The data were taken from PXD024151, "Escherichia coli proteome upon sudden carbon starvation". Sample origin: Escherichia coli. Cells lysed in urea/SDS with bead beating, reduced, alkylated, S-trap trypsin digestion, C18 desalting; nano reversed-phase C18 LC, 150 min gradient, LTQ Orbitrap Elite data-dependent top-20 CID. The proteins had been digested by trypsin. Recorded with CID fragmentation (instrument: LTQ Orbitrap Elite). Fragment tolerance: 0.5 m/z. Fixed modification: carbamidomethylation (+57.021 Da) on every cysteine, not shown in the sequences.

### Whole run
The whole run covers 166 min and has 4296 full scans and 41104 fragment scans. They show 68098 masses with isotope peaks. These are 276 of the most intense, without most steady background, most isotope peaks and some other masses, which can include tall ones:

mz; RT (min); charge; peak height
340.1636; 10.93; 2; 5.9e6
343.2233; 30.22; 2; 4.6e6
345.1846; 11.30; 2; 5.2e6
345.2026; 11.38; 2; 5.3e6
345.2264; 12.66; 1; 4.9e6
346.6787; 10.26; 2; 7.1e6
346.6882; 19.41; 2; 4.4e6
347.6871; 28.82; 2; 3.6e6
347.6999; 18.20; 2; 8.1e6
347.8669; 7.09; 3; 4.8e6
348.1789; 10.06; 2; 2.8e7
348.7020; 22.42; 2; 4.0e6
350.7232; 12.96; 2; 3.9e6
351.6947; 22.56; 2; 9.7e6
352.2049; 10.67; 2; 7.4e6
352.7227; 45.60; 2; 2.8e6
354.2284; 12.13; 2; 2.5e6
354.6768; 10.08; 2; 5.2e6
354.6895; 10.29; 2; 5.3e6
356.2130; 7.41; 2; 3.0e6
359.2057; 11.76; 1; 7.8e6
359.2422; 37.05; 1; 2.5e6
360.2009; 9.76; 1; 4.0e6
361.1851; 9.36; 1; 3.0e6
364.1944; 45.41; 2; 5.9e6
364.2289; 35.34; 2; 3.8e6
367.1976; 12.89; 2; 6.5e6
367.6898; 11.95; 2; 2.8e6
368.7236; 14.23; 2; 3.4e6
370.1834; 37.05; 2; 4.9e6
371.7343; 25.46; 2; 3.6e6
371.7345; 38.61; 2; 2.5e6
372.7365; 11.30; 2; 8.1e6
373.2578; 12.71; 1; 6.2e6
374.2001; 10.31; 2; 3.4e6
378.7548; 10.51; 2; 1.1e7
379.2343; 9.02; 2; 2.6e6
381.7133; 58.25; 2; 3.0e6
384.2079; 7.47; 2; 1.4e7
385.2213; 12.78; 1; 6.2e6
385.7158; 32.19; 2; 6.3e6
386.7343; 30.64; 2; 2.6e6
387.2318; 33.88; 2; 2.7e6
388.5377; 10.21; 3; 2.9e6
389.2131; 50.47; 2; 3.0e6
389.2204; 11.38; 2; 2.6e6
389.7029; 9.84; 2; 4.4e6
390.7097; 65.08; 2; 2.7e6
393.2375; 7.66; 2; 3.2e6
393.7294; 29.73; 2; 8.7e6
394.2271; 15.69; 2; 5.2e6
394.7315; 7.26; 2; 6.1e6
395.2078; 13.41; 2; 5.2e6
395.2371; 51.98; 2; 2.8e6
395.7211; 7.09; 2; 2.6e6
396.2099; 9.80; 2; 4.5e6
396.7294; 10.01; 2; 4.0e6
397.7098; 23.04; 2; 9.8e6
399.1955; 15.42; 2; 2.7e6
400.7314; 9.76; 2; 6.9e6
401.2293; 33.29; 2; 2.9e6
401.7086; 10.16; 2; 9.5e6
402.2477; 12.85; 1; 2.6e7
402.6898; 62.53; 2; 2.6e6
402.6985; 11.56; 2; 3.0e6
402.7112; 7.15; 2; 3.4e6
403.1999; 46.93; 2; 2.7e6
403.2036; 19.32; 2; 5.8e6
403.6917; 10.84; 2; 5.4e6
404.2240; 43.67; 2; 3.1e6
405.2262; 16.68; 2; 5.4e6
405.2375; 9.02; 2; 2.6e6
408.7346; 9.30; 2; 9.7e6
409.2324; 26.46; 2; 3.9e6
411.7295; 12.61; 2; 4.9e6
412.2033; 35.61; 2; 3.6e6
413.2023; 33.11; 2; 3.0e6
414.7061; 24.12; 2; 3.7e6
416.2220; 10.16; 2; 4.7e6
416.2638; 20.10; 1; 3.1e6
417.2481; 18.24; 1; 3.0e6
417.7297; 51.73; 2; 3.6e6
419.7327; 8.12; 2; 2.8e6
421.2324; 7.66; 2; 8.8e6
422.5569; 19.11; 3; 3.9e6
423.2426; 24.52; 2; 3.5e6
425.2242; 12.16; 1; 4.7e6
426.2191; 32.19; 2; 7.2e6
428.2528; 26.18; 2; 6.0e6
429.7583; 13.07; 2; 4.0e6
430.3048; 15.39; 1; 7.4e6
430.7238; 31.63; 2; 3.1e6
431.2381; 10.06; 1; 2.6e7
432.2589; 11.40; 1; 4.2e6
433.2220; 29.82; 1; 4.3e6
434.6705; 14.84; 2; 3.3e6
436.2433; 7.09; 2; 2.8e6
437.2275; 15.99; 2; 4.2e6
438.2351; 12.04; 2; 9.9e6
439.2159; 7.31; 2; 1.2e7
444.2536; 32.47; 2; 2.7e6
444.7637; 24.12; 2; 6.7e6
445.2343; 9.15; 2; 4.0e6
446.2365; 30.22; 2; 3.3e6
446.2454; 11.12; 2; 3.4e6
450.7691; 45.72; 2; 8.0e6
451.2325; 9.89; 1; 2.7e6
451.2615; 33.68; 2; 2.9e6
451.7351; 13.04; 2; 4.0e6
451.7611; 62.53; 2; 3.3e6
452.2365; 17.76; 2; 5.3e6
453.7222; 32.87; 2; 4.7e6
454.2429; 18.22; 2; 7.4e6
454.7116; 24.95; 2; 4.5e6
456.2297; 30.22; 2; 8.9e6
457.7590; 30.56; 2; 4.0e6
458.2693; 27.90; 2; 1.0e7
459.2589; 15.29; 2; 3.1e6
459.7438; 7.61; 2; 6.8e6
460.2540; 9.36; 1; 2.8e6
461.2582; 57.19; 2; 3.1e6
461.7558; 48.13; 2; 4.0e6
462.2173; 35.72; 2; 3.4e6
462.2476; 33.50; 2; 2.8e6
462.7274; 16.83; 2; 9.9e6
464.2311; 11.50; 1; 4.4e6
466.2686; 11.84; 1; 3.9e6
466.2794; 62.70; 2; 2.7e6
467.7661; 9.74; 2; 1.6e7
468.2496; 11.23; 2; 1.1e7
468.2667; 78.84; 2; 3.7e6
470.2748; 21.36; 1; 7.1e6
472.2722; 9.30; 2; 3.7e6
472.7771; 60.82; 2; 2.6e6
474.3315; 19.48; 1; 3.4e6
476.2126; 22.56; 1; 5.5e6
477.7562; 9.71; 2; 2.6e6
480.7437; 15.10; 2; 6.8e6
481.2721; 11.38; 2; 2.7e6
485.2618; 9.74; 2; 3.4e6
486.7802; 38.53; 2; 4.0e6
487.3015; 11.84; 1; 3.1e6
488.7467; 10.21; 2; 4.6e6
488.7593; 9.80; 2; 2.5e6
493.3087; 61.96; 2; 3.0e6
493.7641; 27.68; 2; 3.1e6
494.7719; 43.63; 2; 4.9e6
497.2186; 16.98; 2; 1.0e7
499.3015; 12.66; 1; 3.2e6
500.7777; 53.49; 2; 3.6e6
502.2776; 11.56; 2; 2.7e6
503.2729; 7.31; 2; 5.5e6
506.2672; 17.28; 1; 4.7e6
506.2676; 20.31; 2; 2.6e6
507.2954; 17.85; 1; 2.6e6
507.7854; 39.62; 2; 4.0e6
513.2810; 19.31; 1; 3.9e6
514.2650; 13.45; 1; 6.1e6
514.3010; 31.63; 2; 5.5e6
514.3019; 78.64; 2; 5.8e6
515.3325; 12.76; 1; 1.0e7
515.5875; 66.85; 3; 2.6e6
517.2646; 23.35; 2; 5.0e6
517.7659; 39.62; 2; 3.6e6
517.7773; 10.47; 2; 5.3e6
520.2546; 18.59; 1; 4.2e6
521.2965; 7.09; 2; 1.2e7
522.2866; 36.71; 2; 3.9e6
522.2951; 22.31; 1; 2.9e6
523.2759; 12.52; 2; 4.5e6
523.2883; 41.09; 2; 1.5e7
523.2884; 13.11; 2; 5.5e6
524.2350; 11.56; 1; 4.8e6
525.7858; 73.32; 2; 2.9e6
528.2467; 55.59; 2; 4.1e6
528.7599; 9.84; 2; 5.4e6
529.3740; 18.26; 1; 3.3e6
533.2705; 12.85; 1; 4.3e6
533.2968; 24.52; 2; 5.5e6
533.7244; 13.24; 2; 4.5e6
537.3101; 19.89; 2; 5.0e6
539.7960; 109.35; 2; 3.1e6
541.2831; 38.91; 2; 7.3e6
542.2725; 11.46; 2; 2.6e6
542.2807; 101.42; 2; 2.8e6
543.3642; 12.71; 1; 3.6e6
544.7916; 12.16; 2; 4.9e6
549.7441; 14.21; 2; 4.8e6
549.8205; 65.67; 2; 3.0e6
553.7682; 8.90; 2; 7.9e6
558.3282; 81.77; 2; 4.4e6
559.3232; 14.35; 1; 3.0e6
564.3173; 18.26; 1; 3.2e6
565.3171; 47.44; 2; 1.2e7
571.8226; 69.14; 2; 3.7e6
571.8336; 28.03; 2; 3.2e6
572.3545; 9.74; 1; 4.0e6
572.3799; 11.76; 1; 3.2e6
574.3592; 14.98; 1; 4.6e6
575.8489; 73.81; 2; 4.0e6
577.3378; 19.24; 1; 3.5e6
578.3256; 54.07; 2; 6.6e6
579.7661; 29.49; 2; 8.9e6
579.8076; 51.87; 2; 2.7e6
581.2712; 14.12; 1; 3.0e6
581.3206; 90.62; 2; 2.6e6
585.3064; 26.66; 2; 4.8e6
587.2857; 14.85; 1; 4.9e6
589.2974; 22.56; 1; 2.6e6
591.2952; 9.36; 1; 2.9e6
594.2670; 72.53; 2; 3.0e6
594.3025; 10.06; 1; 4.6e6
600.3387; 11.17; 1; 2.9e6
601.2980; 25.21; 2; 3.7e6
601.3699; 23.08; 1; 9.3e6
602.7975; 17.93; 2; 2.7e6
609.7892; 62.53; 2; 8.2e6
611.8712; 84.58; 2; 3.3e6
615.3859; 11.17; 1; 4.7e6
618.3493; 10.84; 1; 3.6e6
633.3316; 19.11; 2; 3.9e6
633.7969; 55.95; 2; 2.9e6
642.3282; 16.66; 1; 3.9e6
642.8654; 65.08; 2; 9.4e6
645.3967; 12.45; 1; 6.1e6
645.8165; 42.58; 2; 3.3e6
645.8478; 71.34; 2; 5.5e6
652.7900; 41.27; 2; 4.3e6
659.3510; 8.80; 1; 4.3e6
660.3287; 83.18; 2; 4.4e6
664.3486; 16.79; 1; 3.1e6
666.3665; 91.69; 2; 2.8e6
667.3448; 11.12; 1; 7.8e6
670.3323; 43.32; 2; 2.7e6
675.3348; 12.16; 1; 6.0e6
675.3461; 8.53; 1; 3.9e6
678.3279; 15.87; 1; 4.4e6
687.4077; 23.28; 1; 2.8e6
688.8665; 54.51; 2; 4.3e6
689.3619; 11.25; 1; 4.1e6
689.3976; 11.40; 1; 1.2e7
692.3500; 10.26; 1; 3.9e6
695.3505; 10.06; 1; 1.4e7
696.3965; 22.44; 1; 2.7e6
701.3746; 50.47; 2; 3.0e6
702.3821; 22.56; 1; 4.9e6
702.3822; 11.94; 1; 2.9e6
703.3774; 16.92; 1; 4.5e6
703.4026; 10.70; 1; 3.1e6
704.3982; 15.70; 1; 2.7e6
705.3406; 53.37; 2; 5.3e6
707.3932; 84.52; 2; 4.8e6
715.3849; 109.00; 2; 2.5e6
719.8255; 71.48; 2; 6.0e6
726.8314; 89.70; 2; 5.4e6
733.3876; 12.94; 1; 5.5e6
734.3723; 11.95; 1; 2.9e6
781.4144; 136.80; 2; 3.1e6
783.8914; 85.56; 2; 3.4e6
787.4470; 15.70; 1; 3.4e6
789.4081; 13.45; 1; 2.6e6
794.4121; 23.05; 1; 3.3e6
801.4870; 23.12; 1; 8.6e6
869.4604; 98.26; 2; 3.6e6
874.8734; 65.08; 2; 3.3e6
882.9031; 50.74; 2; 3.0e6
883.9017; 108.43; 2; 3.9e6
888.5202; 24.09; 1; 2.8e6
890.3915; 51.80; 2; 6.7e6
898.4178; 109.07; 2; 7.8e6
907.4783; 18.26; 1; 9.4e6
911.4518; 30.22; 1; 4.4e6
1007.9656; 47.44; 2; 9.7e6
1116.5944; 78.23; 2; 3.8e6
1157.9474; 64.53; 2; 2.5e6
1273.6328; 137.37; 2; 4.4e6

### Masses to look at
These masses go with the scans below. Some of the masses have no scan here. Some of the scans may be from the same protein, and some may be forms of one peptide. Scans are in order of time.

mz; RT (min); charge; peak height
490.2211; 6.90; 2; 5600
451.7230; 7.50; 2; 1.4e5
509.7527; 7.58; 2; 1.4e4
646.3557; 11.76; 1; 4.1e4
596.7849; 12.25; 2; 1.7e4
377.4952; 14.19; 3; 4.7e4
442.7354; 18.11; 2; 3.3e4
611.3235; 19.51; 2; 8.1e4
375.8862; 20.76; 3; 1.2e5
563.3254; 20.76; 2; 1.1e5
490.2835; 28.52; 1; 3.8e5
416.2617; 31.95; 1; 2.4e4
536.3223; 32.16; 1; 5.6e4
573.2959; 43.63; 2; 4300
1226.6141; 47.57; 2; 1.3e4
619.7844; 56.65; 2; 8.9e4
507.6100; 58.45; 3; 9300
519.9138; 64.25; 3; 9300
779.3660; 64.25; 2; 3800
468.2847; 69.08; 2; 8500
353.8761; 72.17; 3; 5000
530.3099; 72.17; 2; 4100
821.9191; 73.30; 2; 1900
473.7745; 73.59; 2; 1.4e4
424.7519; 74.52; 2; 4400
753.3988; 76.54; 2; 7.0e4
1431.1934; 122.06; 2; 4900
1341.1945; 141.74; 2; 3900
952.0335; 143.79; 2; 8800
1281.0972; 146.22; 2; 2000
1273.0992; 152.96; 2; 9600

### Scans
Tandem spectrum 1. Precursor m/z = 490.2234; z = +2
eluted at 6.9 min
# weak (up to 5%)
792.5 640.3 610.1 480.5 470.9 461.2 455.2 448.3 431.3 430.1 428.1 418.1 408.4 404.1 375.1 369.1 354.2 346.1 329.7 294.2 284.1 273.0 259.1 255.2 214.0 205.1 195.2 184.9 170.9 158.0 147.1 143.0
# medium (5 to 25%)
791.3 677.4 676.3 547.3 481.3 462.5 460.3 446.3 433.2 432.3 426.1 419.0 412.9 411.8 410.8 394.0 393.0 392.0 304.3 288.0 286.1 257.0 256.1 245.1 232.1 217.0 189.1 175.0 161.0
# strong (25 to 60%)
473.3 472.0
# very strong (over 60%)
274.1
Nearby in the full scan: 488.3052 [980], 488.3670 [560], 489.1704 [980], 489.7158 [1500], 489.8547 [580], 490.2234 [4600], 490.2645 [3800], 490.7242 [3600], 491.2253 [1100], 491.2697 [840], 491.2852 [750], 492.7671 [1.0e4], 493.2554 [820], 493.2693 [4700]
Matches:
- STDEDKER [almost certain]
Peak annotations: 158.0 [y1-NH3+], 161.0 [a2+], 175.0 [y1+], 189.1 [b2+], 274.1 [y4++], 286.1 [b3-H2O+], 432.3 [y3+], 547.3 [y4+], 676.3 [y5+ or b6+], 791.3 [y6+]

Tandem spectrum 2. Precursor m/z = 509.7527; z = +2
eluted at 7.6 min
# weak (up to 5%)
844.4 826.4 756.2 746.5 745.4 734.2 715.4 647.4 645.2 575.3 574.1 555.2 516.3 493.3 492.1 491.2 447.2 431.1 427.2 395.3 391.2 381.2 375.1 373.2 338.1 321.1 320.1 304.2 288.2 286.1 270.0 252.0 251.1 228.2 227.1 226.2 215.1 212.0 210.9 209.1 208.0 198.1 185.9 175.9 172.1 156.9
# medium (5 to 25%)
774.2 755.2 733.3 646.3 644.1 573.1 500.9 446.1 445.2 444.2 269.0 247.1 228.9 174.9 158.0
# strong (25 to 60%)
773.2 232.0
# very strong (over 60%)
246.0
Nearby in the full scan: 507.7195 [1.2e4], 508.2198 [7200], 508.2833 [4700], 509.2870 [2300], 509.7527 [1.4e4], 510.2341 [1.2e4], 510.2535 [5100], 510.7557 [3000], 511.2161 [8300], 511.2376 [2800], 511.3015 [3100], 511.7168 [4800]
Matches:
- ERSAEAEAR [almost certain]
Peak annotations: 156.9 [y1-H2O+], 158.0 [y1-NH3+], 174.9 [y1+], 228.9 [y2-NH3+], 246.0 [y2+], 269.0 [b2-NH3+], 286.1 [b2+], 375.1 [y3+], 444.2 [b4+], 445.2 [y8++], 446.1 [y4+], 447.2 [y4+ isotope], 500.9 [precursor-H2O++], 573.1 [b5+], 574.1 [b5+ isotope], 575.3 [y5+], 644.1 [b6+], 645.2 [b6+ isotope], 646.3 [y6+], 647.4 [y6+ isotope], 733.3 [y7+], 734.2 [y7+ isotope], 755.2 [b7-H2O+], 773.2 [b7+], 774.2 [b7+ isotope], 844.4 [b8+]

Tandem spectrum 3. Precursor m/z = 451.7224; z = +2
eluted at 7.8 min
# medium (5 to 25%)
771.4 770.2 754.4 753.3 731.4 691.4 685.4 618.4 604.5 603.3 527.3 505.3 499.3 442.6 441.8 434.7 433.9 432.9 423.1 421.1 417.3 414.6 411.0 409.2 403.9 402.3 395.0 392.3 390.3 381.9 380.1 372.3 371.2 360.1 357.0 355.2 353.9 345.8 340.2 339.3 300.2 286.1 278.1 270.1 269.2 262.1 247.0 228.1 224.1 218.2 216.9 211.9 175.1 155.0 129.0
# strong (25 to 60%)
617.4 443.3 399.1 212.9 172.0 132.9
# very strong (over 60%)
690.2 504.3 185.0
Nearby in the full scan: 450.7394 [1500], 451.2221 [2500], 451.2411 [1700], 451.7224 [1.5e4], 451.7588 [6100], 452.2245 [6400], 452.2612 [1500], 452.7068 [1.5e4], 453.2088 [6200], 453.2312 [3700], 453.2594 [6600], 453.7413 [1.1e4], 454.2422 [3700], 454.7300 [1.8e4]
Matches:
- GNNLKENN [almost certain]
Peak annotations: 132.9 [y1+], 155.0 [b2-NH3+], 172.0 [b2+], 247.0 [y2+], 269.2 [b3-NH3+], 286.1 [b3+], 399.1 [b4+], 442.6 [precursor-H2O++], 504.3 [y4+], 505.3 [y4+ isotope], 527.3 [b5+], 617.4 [y5+], 618.4 [y5+ isotope], 731.4 [y6+], 753.3 [b7-NH3+], 770.2 [b7+], 771.4 [b7+ isotope]

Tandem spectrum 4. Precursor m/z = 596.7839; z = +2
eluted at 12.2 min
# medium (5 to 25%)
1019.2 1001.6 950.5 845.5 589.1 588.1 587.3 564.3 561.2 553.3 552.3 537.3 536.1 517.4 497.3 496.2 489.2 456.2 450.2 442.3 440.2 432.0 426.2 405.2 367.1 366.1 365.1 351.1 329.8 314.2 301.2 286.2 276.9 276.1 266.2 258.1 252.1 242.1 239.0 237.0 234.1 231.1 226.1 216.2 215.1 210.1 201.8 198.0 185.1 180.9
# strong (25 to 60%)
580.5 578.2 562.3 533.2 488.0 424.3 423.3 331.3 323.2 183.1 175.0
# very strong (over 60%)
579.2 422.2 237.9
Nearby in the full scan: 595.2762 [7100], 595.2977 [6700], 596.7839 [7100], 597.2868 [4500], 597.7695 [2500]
Matches:
- NSEEEVSSRR [highly likely]
Peak annotations: 175.0 [y1+], 185.1 [b2-NH3+], 314.2 [b3-NH3+ or y2-NH3+], 331.3 [y2+ or b3+], 442.3 [b4-H2O+], 588.1 [precursor-H2O++]

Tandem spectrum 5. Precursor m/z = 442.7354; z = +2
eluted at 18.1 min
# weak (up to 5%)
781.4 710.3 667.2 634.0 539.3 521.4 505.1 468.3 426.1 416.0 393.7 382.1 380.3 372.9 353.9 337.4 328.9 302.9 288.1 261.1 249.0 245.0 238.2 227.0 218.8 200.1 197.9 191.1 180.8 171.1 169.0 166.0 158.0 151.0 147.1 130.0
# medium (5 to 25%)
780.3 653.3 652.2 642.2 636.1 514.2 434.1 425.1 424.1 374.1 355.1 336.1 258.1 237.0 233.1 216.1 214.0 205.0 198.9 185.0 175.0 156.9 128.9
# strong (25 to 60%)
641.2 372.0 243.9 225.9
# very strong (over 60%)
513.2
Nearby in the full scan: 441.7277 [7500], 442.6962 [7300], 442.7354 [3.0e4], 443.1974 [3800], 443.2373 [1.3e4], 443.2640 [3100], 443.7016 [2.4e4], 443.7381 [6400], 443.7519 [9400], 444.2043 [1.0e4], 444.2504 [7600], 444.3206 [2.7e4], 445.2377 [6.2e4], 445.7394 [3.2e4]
Matches:
- NEQPQIR [almost certain]
Peak annotations: 156.9 [y1-H2O+], 175.0 [y1+], 216.1 [a2+], 225.9 [b2-H2O+], 243.9 [b2+], 288.1 [y2+], 353.9 [b3-H2O+], 355.1 [b3-NH3+], 372.0 [b3+], 372.9 [b3+ isotope], 416.0 [y3+], 513.2 [y4+], 514.2 [y4+ isotope], 641.2 [y5+], 642.2 [y5+ isotope], 710.3 [b6+]

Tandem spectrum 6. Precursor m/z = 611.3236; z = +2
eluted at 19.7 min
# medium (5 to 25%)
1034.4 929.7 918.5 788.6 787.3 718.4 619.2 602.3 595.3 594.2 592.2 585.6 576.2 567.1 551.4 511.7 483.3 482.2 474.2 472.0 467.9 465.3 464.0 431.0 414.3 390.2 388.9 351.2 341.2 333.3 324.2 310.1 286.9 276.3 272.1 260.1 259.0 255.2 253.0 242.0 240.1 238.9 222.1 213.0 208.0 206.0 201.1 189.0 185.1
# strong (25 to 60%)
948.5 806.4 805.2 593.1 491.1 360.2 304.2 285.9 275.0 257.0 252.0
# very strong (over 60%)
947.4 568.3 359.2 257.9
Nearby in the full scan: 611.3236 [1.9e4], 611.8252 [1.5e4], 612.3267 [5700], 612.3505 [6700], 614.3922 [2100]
Matches:
- STDISVKTDQK [almost certain]
Peak annotations: 189.0 [b2+], 257.0 [y2-H2O+], 275.0 [y2+], 285.9 [b3-H2O+], 304.2 [b3+], 310.1 [y5++], 388.9 [a4+], 390.2 [y3+], 491.1 [y4+], 568.3 [y10++], 619.2 [y5+], 718.4 [y6+], 787.3 [y7-H2O+], 805.2 [y7+], 918.5 [y8+], 947.4 [b9+], 948.5 [b9+ isotope]

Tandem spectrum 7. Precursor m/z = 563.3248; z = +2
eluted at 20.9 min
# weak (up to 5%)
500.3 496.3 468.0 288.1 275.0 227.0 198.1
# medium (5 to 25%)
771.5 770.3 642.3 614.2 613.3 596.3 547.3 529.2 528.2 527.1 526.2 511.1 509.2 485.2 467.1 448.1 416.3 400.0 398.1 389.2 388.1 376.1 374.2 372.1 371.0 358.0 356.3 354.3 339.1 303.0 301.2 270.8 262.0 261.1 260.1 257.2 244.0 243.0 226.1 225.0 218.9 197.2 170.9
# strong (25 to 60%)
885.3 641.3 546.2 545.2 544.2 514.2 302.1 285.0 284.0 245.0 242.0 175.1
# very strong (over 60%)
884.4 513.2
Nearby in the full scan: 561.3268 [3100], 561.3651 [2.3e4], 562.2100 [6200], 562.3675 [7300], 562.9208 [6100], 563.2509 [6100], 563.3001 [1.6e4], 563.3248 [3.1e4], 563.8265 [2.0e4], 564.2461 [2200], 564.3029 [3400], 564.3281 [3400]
Against scan 5, this peptide measures about 241.18 Da heavier. Shared peaks include scan 5's y1+, y2+, y3+, y4+ and y5+. Moved by the same mass: that scan's b2+ to 485.2 (b4+ here), b3+ to 613.3 (b5+ here).
Matches:
- LKNEQPQIR [almost certain]
Peak annotations: 175.1 [y1+], 242.0 [b2+], 257.2 [y4++], 288.1 [y2+], 339.1 [b3-NH3+], 356.3 [b3+], 398.1 [y3-H2O+], 416.3 [y3+], 467.1 [b4-H2O+], 485.2 [b4+], 496.3 [y4-NH3+], 513.2 [y4+], 514.2 [y4+ isotope], 596.3 [b5-NH3+], 613.3 [b5+], 614.2 [b5+ isotope], 641.3 [y5+], 642.3 [y5+ isotope], 770.3 [y6+], 771.5 [y6+ isotope], 884.4 [y7+], 885.3 [y7+ isotope]

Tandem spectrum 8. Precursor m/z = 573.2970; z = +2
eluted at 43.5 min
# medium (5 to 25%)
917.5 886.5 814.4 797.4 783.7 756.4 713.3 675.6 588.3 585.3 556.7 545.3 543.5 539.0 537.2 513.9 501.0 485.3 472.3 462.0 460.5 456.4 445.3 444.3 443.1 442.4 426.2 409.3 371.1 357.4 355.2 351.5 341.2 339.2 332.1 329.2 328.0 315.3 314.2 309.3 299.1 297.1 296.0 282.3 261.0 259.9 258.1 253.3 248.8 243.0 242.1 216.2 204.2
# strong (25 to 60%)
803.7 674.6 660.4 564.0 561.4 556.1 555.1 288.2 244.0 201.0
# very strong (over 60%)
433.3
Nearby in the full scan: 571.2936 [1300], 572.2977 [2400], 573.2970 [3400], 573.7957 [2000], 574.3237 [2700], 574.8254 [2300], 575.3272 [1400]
Matches:
- DLNELQTQGK [almost certain]
Peak annotations: 204.2 [y2+], 314.2 [y3-H2O+], 332.1 [y3+], 433.3 [y4+], 444.3 [a4+], 472.3 [b4+], 561.4 [y5+], 564.0 [precursor-H2O++], 585.3 [b5+], 797.4 [b7-NH3+], 803.7 [y7+], 814.4 [b7+], 917.5 [y8+]

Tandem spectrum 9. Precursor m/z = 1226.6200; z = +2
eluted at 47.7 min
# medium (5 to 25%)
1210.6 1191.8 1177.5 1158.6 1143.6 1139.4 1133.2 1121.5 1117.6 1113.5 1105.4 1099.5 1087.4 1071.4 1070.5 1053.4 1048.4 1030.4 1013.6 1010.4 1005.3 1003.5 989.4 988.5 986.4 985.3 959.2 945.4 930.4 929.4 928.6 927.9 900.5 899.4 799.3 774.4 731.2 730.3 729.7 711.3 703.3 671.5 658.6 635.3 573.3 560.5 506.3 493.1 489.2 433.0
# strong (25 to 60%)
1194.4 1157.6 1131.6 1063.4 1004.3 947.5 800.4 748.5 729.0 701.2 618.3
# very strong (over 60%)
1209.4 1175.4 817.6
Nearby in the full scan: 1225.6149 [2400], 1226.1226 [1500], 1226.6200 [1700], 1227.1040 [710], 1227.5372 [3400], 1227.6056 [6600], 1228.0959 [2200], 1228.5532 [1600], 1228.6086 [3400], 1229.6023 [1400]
Matches: none found

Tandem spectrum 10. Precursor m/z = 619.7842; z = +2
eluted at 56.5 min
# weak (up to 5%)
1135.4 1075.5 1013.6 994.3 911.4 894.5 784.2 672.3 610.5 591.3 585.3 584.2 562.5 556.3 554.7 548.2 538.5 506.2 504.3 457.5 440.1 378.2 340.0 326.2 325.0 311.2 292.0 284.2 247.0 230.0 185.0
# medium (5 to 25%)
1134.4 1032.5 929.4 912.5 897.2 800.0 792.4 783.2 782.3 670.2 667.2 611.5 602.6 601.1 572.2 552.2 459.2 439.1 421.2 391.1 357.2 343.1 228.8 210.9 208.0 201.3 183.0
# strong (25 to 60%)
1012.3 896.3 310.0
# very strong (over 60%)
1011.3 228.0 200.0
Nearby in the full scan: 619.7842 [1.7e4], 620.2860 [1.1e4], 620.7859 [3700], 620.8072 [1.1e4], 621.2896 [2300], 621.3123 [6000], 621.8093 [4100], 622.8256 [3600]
Matches:
- NLDNDDIEYK [almost certain]
Peak annotations: 200.0 [a2+], 210.9 [b2-NH3+], 228.0 [b2+], 292.0 [y2-H2O+], 310.0 [y2+], 325.0 [b3-H2O+], 343.1 [b3+], 439.1 [y3+ or b4-H2O+], 506.2 [y8++], 552.2 [y4+], 572.2 [b5+], 611.5 [precursor-NH3++], 667.2 [y5+], 670.2 [b6-NH3+], 782.3 [y6+], 896.3 [y7+], 897.2 [y7+ isotope], 929.4 [b8+], 994.3 [y8-NH3+], 1011.3 [y8+], 1012.3 [y8+ isotope]

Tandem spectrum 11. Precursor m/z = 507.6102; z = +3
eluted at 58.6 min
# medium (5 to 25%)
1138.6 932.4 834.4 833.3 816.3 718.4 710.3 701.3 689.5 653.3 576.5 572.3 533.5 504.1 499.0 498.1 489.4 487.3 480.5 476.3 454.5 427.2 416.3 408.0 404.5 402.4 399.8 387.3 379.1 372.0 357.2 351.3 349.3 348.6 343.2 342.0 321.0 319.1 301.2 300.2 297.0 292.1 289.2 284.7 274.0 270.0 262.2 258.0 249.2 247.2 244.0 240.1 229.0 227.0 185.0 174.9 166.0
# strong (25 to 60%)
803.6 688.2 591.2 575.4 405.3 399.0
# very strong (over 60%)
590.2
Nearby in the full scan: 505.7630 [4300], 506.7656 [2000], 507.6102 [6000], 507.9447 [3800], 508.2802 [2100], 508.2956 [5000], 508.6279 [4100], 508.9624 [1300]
Matches:
- KYIVALDQGT(-h2o)TSSR [about even]
- KYIVALDQGTT(-h2o)SSR [about even]
- KYIVALDQGTTSS(-h2o)R [less likely]
- KYIVALDQGTTS(-h2o)SR [less likely]
Too few site-determining ions to place the modification firmly.
Peak annotations (top candidate): 262.2 [y2+], 292.1 [b2+], 349.3 [y3+], 387.3 [b3-H2O+], 402.4 [b7++], 405.3 [b3+], 476.3 [a4+], 487.3 [b4-NH3+], 533.5 [y5+], 572.3 [y6-H2O+], 575.4 [b5+], 590.2 [y6+], 591.2 [y6+ isotope], 688.2 [b6+ or y13-H2O++], 718.4 [y7+], 803.6 [b7+], 833.3 [y8+], 834.4 [y8+ isotope]

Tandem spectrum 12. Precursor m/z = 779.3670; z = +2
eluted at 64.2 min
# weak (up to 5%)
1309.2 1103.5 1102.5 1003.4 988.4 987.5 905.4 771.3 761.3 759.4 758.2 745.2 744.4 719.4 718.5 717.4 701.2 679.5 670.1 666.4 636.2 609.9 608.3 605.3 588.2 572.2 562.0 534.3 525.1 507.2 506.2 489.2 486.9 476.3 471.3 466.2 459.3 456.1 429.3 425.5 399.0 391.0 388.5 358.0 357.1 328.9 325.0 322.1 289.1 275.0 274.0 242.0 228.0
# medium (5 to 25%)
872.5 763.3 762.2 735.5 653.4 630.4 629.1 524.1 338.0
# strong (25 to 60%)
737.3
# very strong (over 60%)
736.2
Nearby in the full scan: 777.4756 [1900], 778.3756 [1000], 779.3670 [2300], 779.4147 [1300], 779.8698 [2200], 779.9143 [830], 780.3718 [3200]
Matches:
- NLDNDDIEYKYR [highly likely]
Peak annotations: 228.0 [b2+], 325.0 [b3-H2O+], 338.0 [y2+], 466.2 [y3+], 608.3 [y9++], 629.1 [y4+], 670.1 [b6-NH3+], 758.2 [y5+]

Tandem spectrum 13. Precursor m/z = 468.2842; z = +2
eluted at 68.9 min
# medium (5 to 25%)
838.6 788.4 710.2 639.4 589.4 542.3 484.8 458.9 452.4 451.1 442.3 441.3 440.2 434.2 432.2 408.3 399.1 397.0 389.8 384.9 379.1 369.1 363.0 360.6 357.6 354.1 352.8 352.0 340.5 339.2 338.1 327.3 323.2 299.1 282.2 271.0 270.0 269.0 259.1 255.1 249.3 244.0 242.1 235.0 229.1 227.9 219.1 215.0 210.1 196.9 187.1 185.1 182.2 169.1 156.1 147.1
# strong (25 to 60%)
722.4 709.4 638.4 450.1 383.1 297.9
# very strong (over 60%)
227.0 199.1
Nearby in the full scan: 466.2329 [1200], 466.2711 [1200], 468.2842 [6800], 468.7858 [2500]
Matches:
- PEAPVPVVK [almost certain]
Peak annotations: 147.1 [y1+], 199.1 [a2+], 227.0 [b2+], 297.9 [b3+], 442.3 [y4+], 638.4 [y6+], 709.4 [y7+], 710.2 [y7+ isotope], 838.6 [y8+]

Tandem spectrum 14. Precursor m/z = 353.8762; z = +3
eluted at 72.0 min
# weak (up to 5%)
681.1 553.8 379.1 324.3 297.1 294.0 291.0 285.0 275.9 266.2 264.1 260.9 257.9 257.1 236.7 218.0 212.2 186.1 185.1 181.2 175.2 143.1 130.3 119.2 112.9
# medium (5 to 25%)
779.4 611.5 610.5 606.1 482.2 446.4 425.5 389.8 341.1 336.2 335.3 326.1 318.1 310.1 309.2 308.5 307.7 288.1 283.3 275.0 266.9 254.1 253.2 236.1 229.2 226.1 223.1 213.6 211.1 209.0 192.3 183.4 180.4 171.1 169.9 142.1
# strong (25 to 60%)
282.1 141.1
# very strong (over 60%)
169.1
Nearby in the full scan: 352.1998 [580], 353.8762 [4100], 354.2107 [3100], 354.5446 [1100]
Matches:
- PALPAGGAHIR [almost certain]
Peak annotations: 141.1 [a2+], 169.1 [b2+], 175.2 [y1+], 254.1 [a3+ or b6++], 282.1 [b3+], 288.1 [y2+], 309.2 [b8-H2O++], 341.1 [y7++], 379.1 [b4+], 389.8 [y8++], 425.5 [y3+], 446.4 [y9++], 610.5 [y6+], 611.5 [y6+ isotope]

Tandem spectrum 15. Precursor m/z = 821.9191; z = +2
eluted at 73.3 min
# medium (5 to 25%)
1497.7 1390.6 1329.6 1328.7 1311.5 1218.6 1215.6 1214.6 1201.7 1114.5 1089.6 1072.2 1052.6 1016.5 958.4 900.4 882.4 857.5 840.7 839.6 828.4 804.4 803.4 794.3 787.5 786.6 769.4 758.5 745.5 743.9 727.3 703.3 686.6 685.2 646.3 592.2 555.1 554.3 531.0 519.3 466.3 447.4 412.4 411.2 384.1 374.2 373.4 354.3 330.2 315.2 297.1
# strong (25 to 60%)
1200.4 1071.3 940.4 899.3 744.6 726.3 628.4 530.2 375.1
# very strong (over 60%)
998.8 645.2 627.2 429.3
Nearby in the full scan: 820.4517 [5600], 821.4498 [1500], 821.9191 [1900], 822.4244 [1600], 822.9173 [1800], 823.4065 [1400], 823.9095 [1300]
Matches: no peptide assigned

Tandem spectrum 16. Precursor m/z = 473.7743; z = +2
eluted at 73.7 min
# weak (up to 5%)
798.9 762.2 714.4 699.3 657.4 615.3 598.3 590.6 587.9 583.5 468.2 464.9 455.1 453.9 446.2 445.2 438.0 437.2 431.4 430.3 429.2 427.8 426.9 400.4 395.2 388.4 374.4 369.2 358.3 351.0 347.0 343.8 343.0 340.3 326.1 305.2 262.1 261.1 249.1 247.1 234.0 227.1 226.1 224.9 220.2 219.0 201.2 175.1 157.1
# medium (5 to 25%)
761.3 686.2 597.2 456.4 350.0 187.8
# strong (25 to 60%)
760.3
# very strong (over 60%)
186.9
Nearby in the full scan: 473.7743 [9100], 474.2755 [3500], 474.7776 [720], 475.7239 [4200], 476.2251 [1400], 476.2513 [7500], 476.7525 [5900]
Matches:
- RLVVEYPA [almost certain]
Peak annotations: 186.9 [y2+], 350.0 [y3+], 351.0 [y3+ isotope], 369.2 [b3+], 468.2 [b4+], 597.2 [b5+], 598.3 [b5+ isotope], 760.3 [b6+], 761.3 [b6+ isotope]

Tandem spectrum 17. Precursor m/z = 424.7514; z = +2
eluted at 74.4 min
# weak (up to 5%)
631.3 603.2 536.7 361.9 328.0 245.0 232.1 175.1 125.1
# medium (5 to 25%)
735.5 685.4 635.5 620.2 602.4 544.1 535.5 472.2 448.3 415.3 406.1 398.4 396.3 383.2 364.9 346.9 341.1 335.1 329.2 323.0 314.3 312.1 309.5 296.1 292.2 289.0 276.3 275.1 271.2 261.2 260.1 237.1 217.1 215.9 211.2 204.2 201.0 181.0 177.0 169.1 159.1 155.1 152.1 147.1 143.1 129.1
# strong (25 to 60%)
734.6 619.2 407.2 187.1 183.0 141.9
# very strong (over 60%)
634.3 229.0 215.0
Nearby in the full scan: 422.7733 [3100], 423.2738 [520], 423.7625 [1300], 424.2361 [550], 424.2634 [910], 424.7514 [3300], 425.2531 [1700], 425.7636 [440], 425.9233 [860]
Matches:
- LTVSMLGK [almost certain]
Peak annotations: 129.1 [y1-H2O+], 147.1 [y1+], 187.1 [a2+], 204.2 [y2+], 215.0 [b2+], 296.1 [b3-H2O+], 314.3 [b3+], 383.2 [b4-H2O+], 448.3 [y4+], 634.3 [y6+], 635.5 [y6+ isotope]

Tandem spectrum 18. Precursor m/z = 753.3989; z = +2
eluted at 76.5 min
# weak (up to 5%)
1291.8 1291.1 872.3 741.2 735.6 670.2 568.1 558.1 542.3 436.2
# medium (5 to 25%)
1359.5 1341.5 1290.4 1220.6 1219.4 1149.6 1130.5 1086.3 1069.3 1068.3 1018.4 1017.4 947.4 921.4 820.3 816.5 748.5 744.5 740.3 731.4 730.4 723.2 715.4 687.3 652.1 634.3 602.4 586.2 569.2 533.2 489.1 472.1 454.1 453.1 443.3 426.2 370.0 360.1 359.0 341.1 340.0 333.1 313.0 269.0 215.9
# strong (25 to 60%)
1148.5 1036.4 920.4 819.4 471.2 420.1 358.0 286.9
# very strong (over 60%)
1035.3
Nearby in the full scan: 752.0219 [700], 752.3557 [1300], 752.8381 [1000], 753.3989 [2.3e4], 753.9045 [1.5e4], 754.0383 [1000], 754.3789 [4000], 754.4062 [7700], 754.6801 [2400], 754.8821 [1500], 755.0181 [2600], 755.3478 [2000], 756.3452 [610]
Matches:
- TNAALDTANTISSVK [almost certain]
Peak annotations: 215.9 [b2+], 269.0 [b3-H2O+], 286.9 [b3+], 333.1 [y3+], 340.0 [b4-H2O+], 341.1 [b4-NH3+], 358.0 [b4+], 359.0 [b4+ isotope], 420.1 [y4+], 453.1 [b5-H2O+], 454.1 [b5-NH3+], 471.2 [b5+], 472.1 [b5+ isotope], 533.2 [y5+], 558.1 [a6+], 568.1 [b6-H2O+], 569.2 [b6-NH3+], 586.2 [b6+], 634.3 [y6+], 670.2 [b7-NH3+], 687.3 [b7+], 740.3 [b8-H2O+], 744.5 [precursor-H2O++], 748.5 [y7+], 819.4 [y8+], 820.3 [y8+ isotope], 872.3 [b9+], 920.4 [y9+], 921.4 [y9+ isotope], 1017.4 [y10-H2O+], 1035.3 [y10+], 1036.4 [y10+ isotope], 1068.3 [b11-H2O+], 1086.3 [b11+], 1130.5 [y11-H2O+], 1148.5 [y11+], 1149.6 [y11+ isotope], 1219.4 [y12+], 1220.6 [y12+ isotope], 1290.4 [y13+], 1341.5 [b14-H2O+], 1359.5 [b14+]

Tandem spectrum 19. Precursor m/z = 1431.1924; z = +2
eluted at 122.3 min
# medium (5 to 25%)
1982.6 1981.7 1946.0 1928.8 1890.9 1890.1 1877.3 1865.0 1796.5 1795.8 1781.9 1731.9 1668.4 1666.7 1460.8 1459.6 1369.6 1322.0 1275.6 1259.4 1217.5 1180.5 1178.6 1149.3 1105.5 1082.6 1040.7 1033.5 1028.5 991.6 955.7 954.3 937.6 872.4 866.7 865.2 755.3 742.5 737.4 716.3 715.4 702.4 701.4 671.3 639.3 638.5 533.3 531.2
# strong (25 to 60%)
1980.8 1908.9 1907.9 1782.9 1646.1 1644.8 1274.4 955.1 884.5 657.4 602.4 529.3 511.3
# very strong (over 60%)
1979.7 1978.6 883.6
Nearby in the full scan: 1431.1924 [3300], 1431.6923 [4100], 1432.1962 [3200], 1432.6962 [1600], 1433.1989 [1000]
Matches:
- (pyro)-QAYGQALAMYHGQTYQIAPEQPLGDK [highly likely]
Peak annotations: 511.3 [y5-H2O+], 529.3 [y5+], 531.2 [b5+], 602.4 [b6+], 639.3 [y6-H2O+], 657.4 [y6+], 715.4 [b7+], 883.6 [y8+], 884.5 [y8+ isotope], 954.3 [y9+], 1178.6 [y11-NH3+], 1217.5 [b11+], 1274.4 [b12+], 1275.6 [b12+ isotope], 1459.6 [y13+], 1460.8 [y13+ isotope], 1644.8 [y15+], 1666.7 [b15+], 1781.9 [y16+], 1890.9 [b17-NH3+], 1907.9 [b17+], 1908.9 [b17+ isotope], 1978.6 [b18+], 1979.7 [b18+ isotope]

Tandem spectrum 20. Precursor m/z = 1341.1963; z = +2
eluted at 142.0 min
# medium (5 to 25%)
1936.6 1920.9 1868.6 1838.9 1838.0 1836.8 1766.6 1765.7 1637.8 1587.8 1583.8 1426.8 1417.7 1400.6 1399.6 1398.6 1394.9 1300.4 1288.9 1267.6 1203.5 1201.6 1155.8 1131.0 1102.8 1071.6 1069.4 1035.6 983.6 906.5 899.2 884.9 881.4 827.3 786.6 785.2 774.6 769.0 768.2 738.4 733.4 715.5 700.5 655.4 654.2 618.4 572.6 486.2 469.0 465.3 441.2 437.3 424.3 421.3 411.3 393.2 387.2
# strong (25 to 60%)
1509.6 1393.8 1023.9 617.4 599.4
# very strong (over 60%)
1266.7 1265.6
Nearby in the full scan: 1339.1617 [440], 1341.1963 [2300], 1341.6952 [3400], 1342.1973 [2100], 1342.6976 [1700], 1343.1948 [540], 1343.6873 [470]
Matches:
- GYSLTIPIAQEDGAPVSTILDETYK [almost certain]
Peak annotations: 411.3 [y3+], 421.3 [b4+], 617.4 [b6-H2O+], 618.4 [b6-H2O+ isotope], 655.4 [y5+], 768.2 [y6+], 827.3 [b8-H2O+], 881.4 [y7+], 1023.9 [y19++], 1069.4 [y9+], 1131.0 [y21++], 1265.6 [y11+], 1266.7 [y11+ isotope], 1288.9 [b12+], 1393.8 [y13+], 1394.9 [y13+ isotope], 1398.6 [b14-H2O+], 1399.6 [b14-NH3+], 1400.6 [b14-NH3+ isotope], 1637.8 [y15+], 1765.7 [y16+], 1836.8 [y17+]

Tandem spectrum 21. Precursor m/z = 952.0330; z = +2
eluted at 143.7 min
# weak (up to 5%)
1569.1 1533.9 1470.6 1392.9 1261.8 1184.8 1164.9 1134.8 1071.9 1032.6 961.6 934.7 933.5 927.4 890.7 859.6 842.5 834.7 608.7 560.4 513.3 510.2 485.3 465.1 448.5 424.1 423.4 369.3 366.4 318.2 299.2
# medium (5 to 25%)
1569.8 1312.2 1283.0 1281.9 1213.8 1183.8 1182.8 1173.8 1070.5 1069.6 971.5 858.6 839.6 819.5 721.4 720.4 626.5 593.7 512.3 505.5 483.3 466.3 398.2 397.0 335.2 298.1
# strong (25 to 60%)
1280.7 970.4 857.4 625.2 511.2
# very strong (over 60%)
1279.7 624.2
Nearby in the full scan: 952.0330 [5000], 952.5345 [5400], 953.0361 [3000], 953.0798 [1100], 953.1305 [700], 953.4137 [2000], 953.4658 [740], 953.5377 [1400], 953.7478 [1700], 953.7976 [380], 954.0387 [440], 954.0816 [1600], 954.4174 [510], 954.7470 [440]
Matches:
- (pyro)-QWVNLPLVLHGASGLSTK [almost certain]
Peak annotations: 298.1 [b2+], 318.2 [y3-NH3+], 335.2 [y3+], 369.3 [a3+], 397.0 [b3+], 398.2 [b3+ isotope], 448.5 [y4+], 483.3 [a4+], 505.5 [y5+], 511.2 [b4+], 512.3 [b4+ isotope], 624.2 [b5+], 625.2 [b5+ isotope], 720.4 [y8+], 839.6 [y9-H2O+], 857.4 [y9+], 858.6 [y9+ isotope], 933.5 [b8+], 970.4 [y10+], 971.5 [y10+ isotope], 1069.6 [y11+], 1070.5 [y11+ isotope], 1182.8 [y12+], 1183.8 [b10+], 1184.8 [b10+ isotope], 1261.8 [y13-H2O+], 1279.7 [y13+], 1280.7 [y13+ isotope], 1392.9 [y14+]

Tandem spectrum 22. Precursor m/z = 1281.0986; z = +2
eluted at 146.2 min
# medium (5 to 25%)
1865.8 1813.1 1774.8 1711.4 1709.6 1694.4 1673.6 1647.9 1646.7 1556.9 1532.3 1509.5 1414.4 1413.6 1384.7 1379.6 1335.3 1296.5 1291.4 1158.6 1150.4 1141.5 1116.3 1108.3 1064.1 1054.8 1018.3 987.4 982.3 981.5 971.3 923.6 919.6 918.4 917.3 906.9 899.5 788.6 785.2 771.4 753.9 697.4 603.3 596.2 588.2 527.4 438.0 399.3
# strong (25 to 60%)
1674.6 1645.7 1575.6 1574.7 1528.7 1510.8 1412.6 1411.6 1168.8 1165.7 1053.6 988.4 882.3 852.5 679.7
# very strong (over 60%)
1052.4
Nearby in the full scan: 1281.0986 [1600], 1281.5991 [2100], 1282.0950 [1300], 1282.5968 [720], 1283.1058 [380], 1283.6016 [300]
Matches:
- NSQTGNWQAYDMIAEGVSM(ox)ITTK [almost certain]
Peak annotations: 697.4 [y13-H2O++], 852.5 [y8+], 981.5 [y9+], 987.4 [b9+], 1052.4 [y10+], 1150.4 [b10+], 1165.7 [y11+], 1296.5 [y12+], 1411.6 [y13+], 1412.6 [y13+ isotope], 1509.5 [b13+], 1574.7 [y14+], 1575.6 [y14+ isotope], 1645.7 [y15+], 1646.7 [y15+ isotope], 1709.6 [b15+], 1865.8 [b17+]

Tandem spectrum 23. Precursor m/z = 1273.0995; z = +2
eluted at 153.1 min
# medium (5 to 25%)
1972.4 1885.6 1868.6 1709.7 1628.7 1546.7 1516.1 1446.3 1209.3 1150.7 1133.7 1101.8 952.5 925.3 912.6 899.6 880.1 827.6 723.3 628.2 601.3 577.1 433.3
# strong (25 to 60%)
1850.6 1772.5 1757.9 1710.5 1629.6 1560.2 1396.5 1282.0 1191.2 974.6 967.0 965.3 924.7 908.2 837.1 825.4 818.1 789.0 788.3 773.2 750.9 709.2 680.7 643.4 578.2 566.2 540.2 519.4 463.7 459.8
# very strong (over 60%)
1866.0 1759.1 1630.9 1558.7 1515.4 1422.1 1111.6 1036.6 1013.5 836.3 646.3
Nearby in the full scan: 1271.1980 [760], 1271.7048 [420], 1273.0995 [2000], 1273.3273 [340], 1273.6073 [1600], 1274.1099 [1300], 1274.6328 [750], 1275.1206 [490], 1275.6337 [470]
Compared with scan 22, the neutral mass is about 16.00 Da lighter. The peaks in common include that scan's b10+, b15+ and b17+. Shifted by that mass: scan 22's y8+ to 836.3, y9+ to 965.3, y10+ to 1036.6, y14+ to 1558.7, y15+ to 1629.6.
Matches:
- NSQTGNWQAYDMIAEGVSMITTK [highly likely]
Peak annotations: 680.7 [y6+], 788.3 [b7+], 836.3 [y8+], 899.6 [b8-NH3+], 965.3 [y9+], 1036.6 [y10+], 1150.7 [b10+], 1396.5 [b12+], 1558.7 [y14+], 1629.6 [y15+], 1709.7 [b15+], 1757.9 [y16+], 1866.0 [b17+]

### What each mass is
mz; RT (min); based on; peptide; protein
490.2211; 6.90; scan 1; STDEDKER; pdhR
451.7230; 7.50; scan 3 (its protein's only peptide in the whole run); GNNLKENN; folB (rests on one peptide)
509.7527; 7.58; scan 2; ERSAEAEAR; qmcA
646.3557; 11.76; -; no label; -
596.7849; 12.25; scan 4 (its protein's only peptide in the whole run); NSEEEVSSRR; ftsQ (rests on one peptide)
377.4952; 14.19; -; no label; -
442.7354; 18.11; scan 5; NEQPQIR; mlaC
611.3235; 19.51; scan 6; STDISVKTDQK; osmY
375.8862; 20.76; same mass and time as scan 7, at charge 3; LKNEQPQIR; mlaC
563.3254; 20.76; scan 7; LKNEQPQIR; mlaC
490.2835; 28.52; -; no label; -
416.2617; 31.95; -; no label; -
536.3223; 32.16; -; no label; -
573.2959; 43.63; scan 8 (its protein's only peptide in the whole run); DLNELQTQGK; fucR (rests on one peptide)
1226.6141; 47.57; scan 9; no label; -
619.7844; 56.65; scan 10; NLDNDDIEYK; proS
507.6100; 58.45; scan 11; KYIVALDQGT(-h2o)TSSR (site uncertain); glpK
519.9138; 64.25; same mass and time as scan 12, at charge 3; NLDNDDIEYKYR; proS
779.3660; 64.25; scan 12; NLDNDDIEYKYR; proS
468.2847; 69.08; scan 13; PEAPVPVVK; hldE
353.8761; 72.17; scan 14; PALPAGGAHIR; hscA
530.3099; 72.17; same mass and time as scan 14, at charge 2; PALPAGGAHIR; hscA
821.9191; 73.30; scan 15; no label; -
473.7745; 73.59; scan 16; RLVVEYPA; truB
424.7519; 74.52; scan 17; LTVSMLGK; rseP
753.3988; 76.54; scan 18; TNAALDTANTISSVK; hscA
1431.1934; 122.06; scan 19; (pyro)-QAYGQALAMYHGQTYQIAPEQPLGDK; mlaC
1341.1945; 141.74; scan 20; GYSLTIPIAQEDGAPVSTILDETYK; dadA
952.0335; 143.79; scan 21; (pyro)-QWVNLPLVLHGASGLSTK; gatY
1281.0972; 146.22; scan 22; NSQTGNWQAYDMIAEGVSM(ox)ITTK; mlaC
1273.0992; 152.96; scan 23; NSQTGNWQAYDMIAEGVSMITTK; mlaC

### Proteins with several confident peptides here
- Scans 5, 7, 19, 22 and 23: 4 peptides of Intermembrane phospholipid transport system binding protein MlaC (mlaC, P0ADV7). These scans cover residues 42-50, 103-128 and 155-177 of its 211 residues.
- Scans 10 and 12: 2 peptides of Proline--tRNA ligase (proS, P16659). These scans cover residues 538-549 of its 572 residues.
- Scans 14 and 18: 2 peptides of Chaperone protein HscA (hscA, P0A6Z2). These scans cover residues 72-86 and 460-470 of its 616 residues.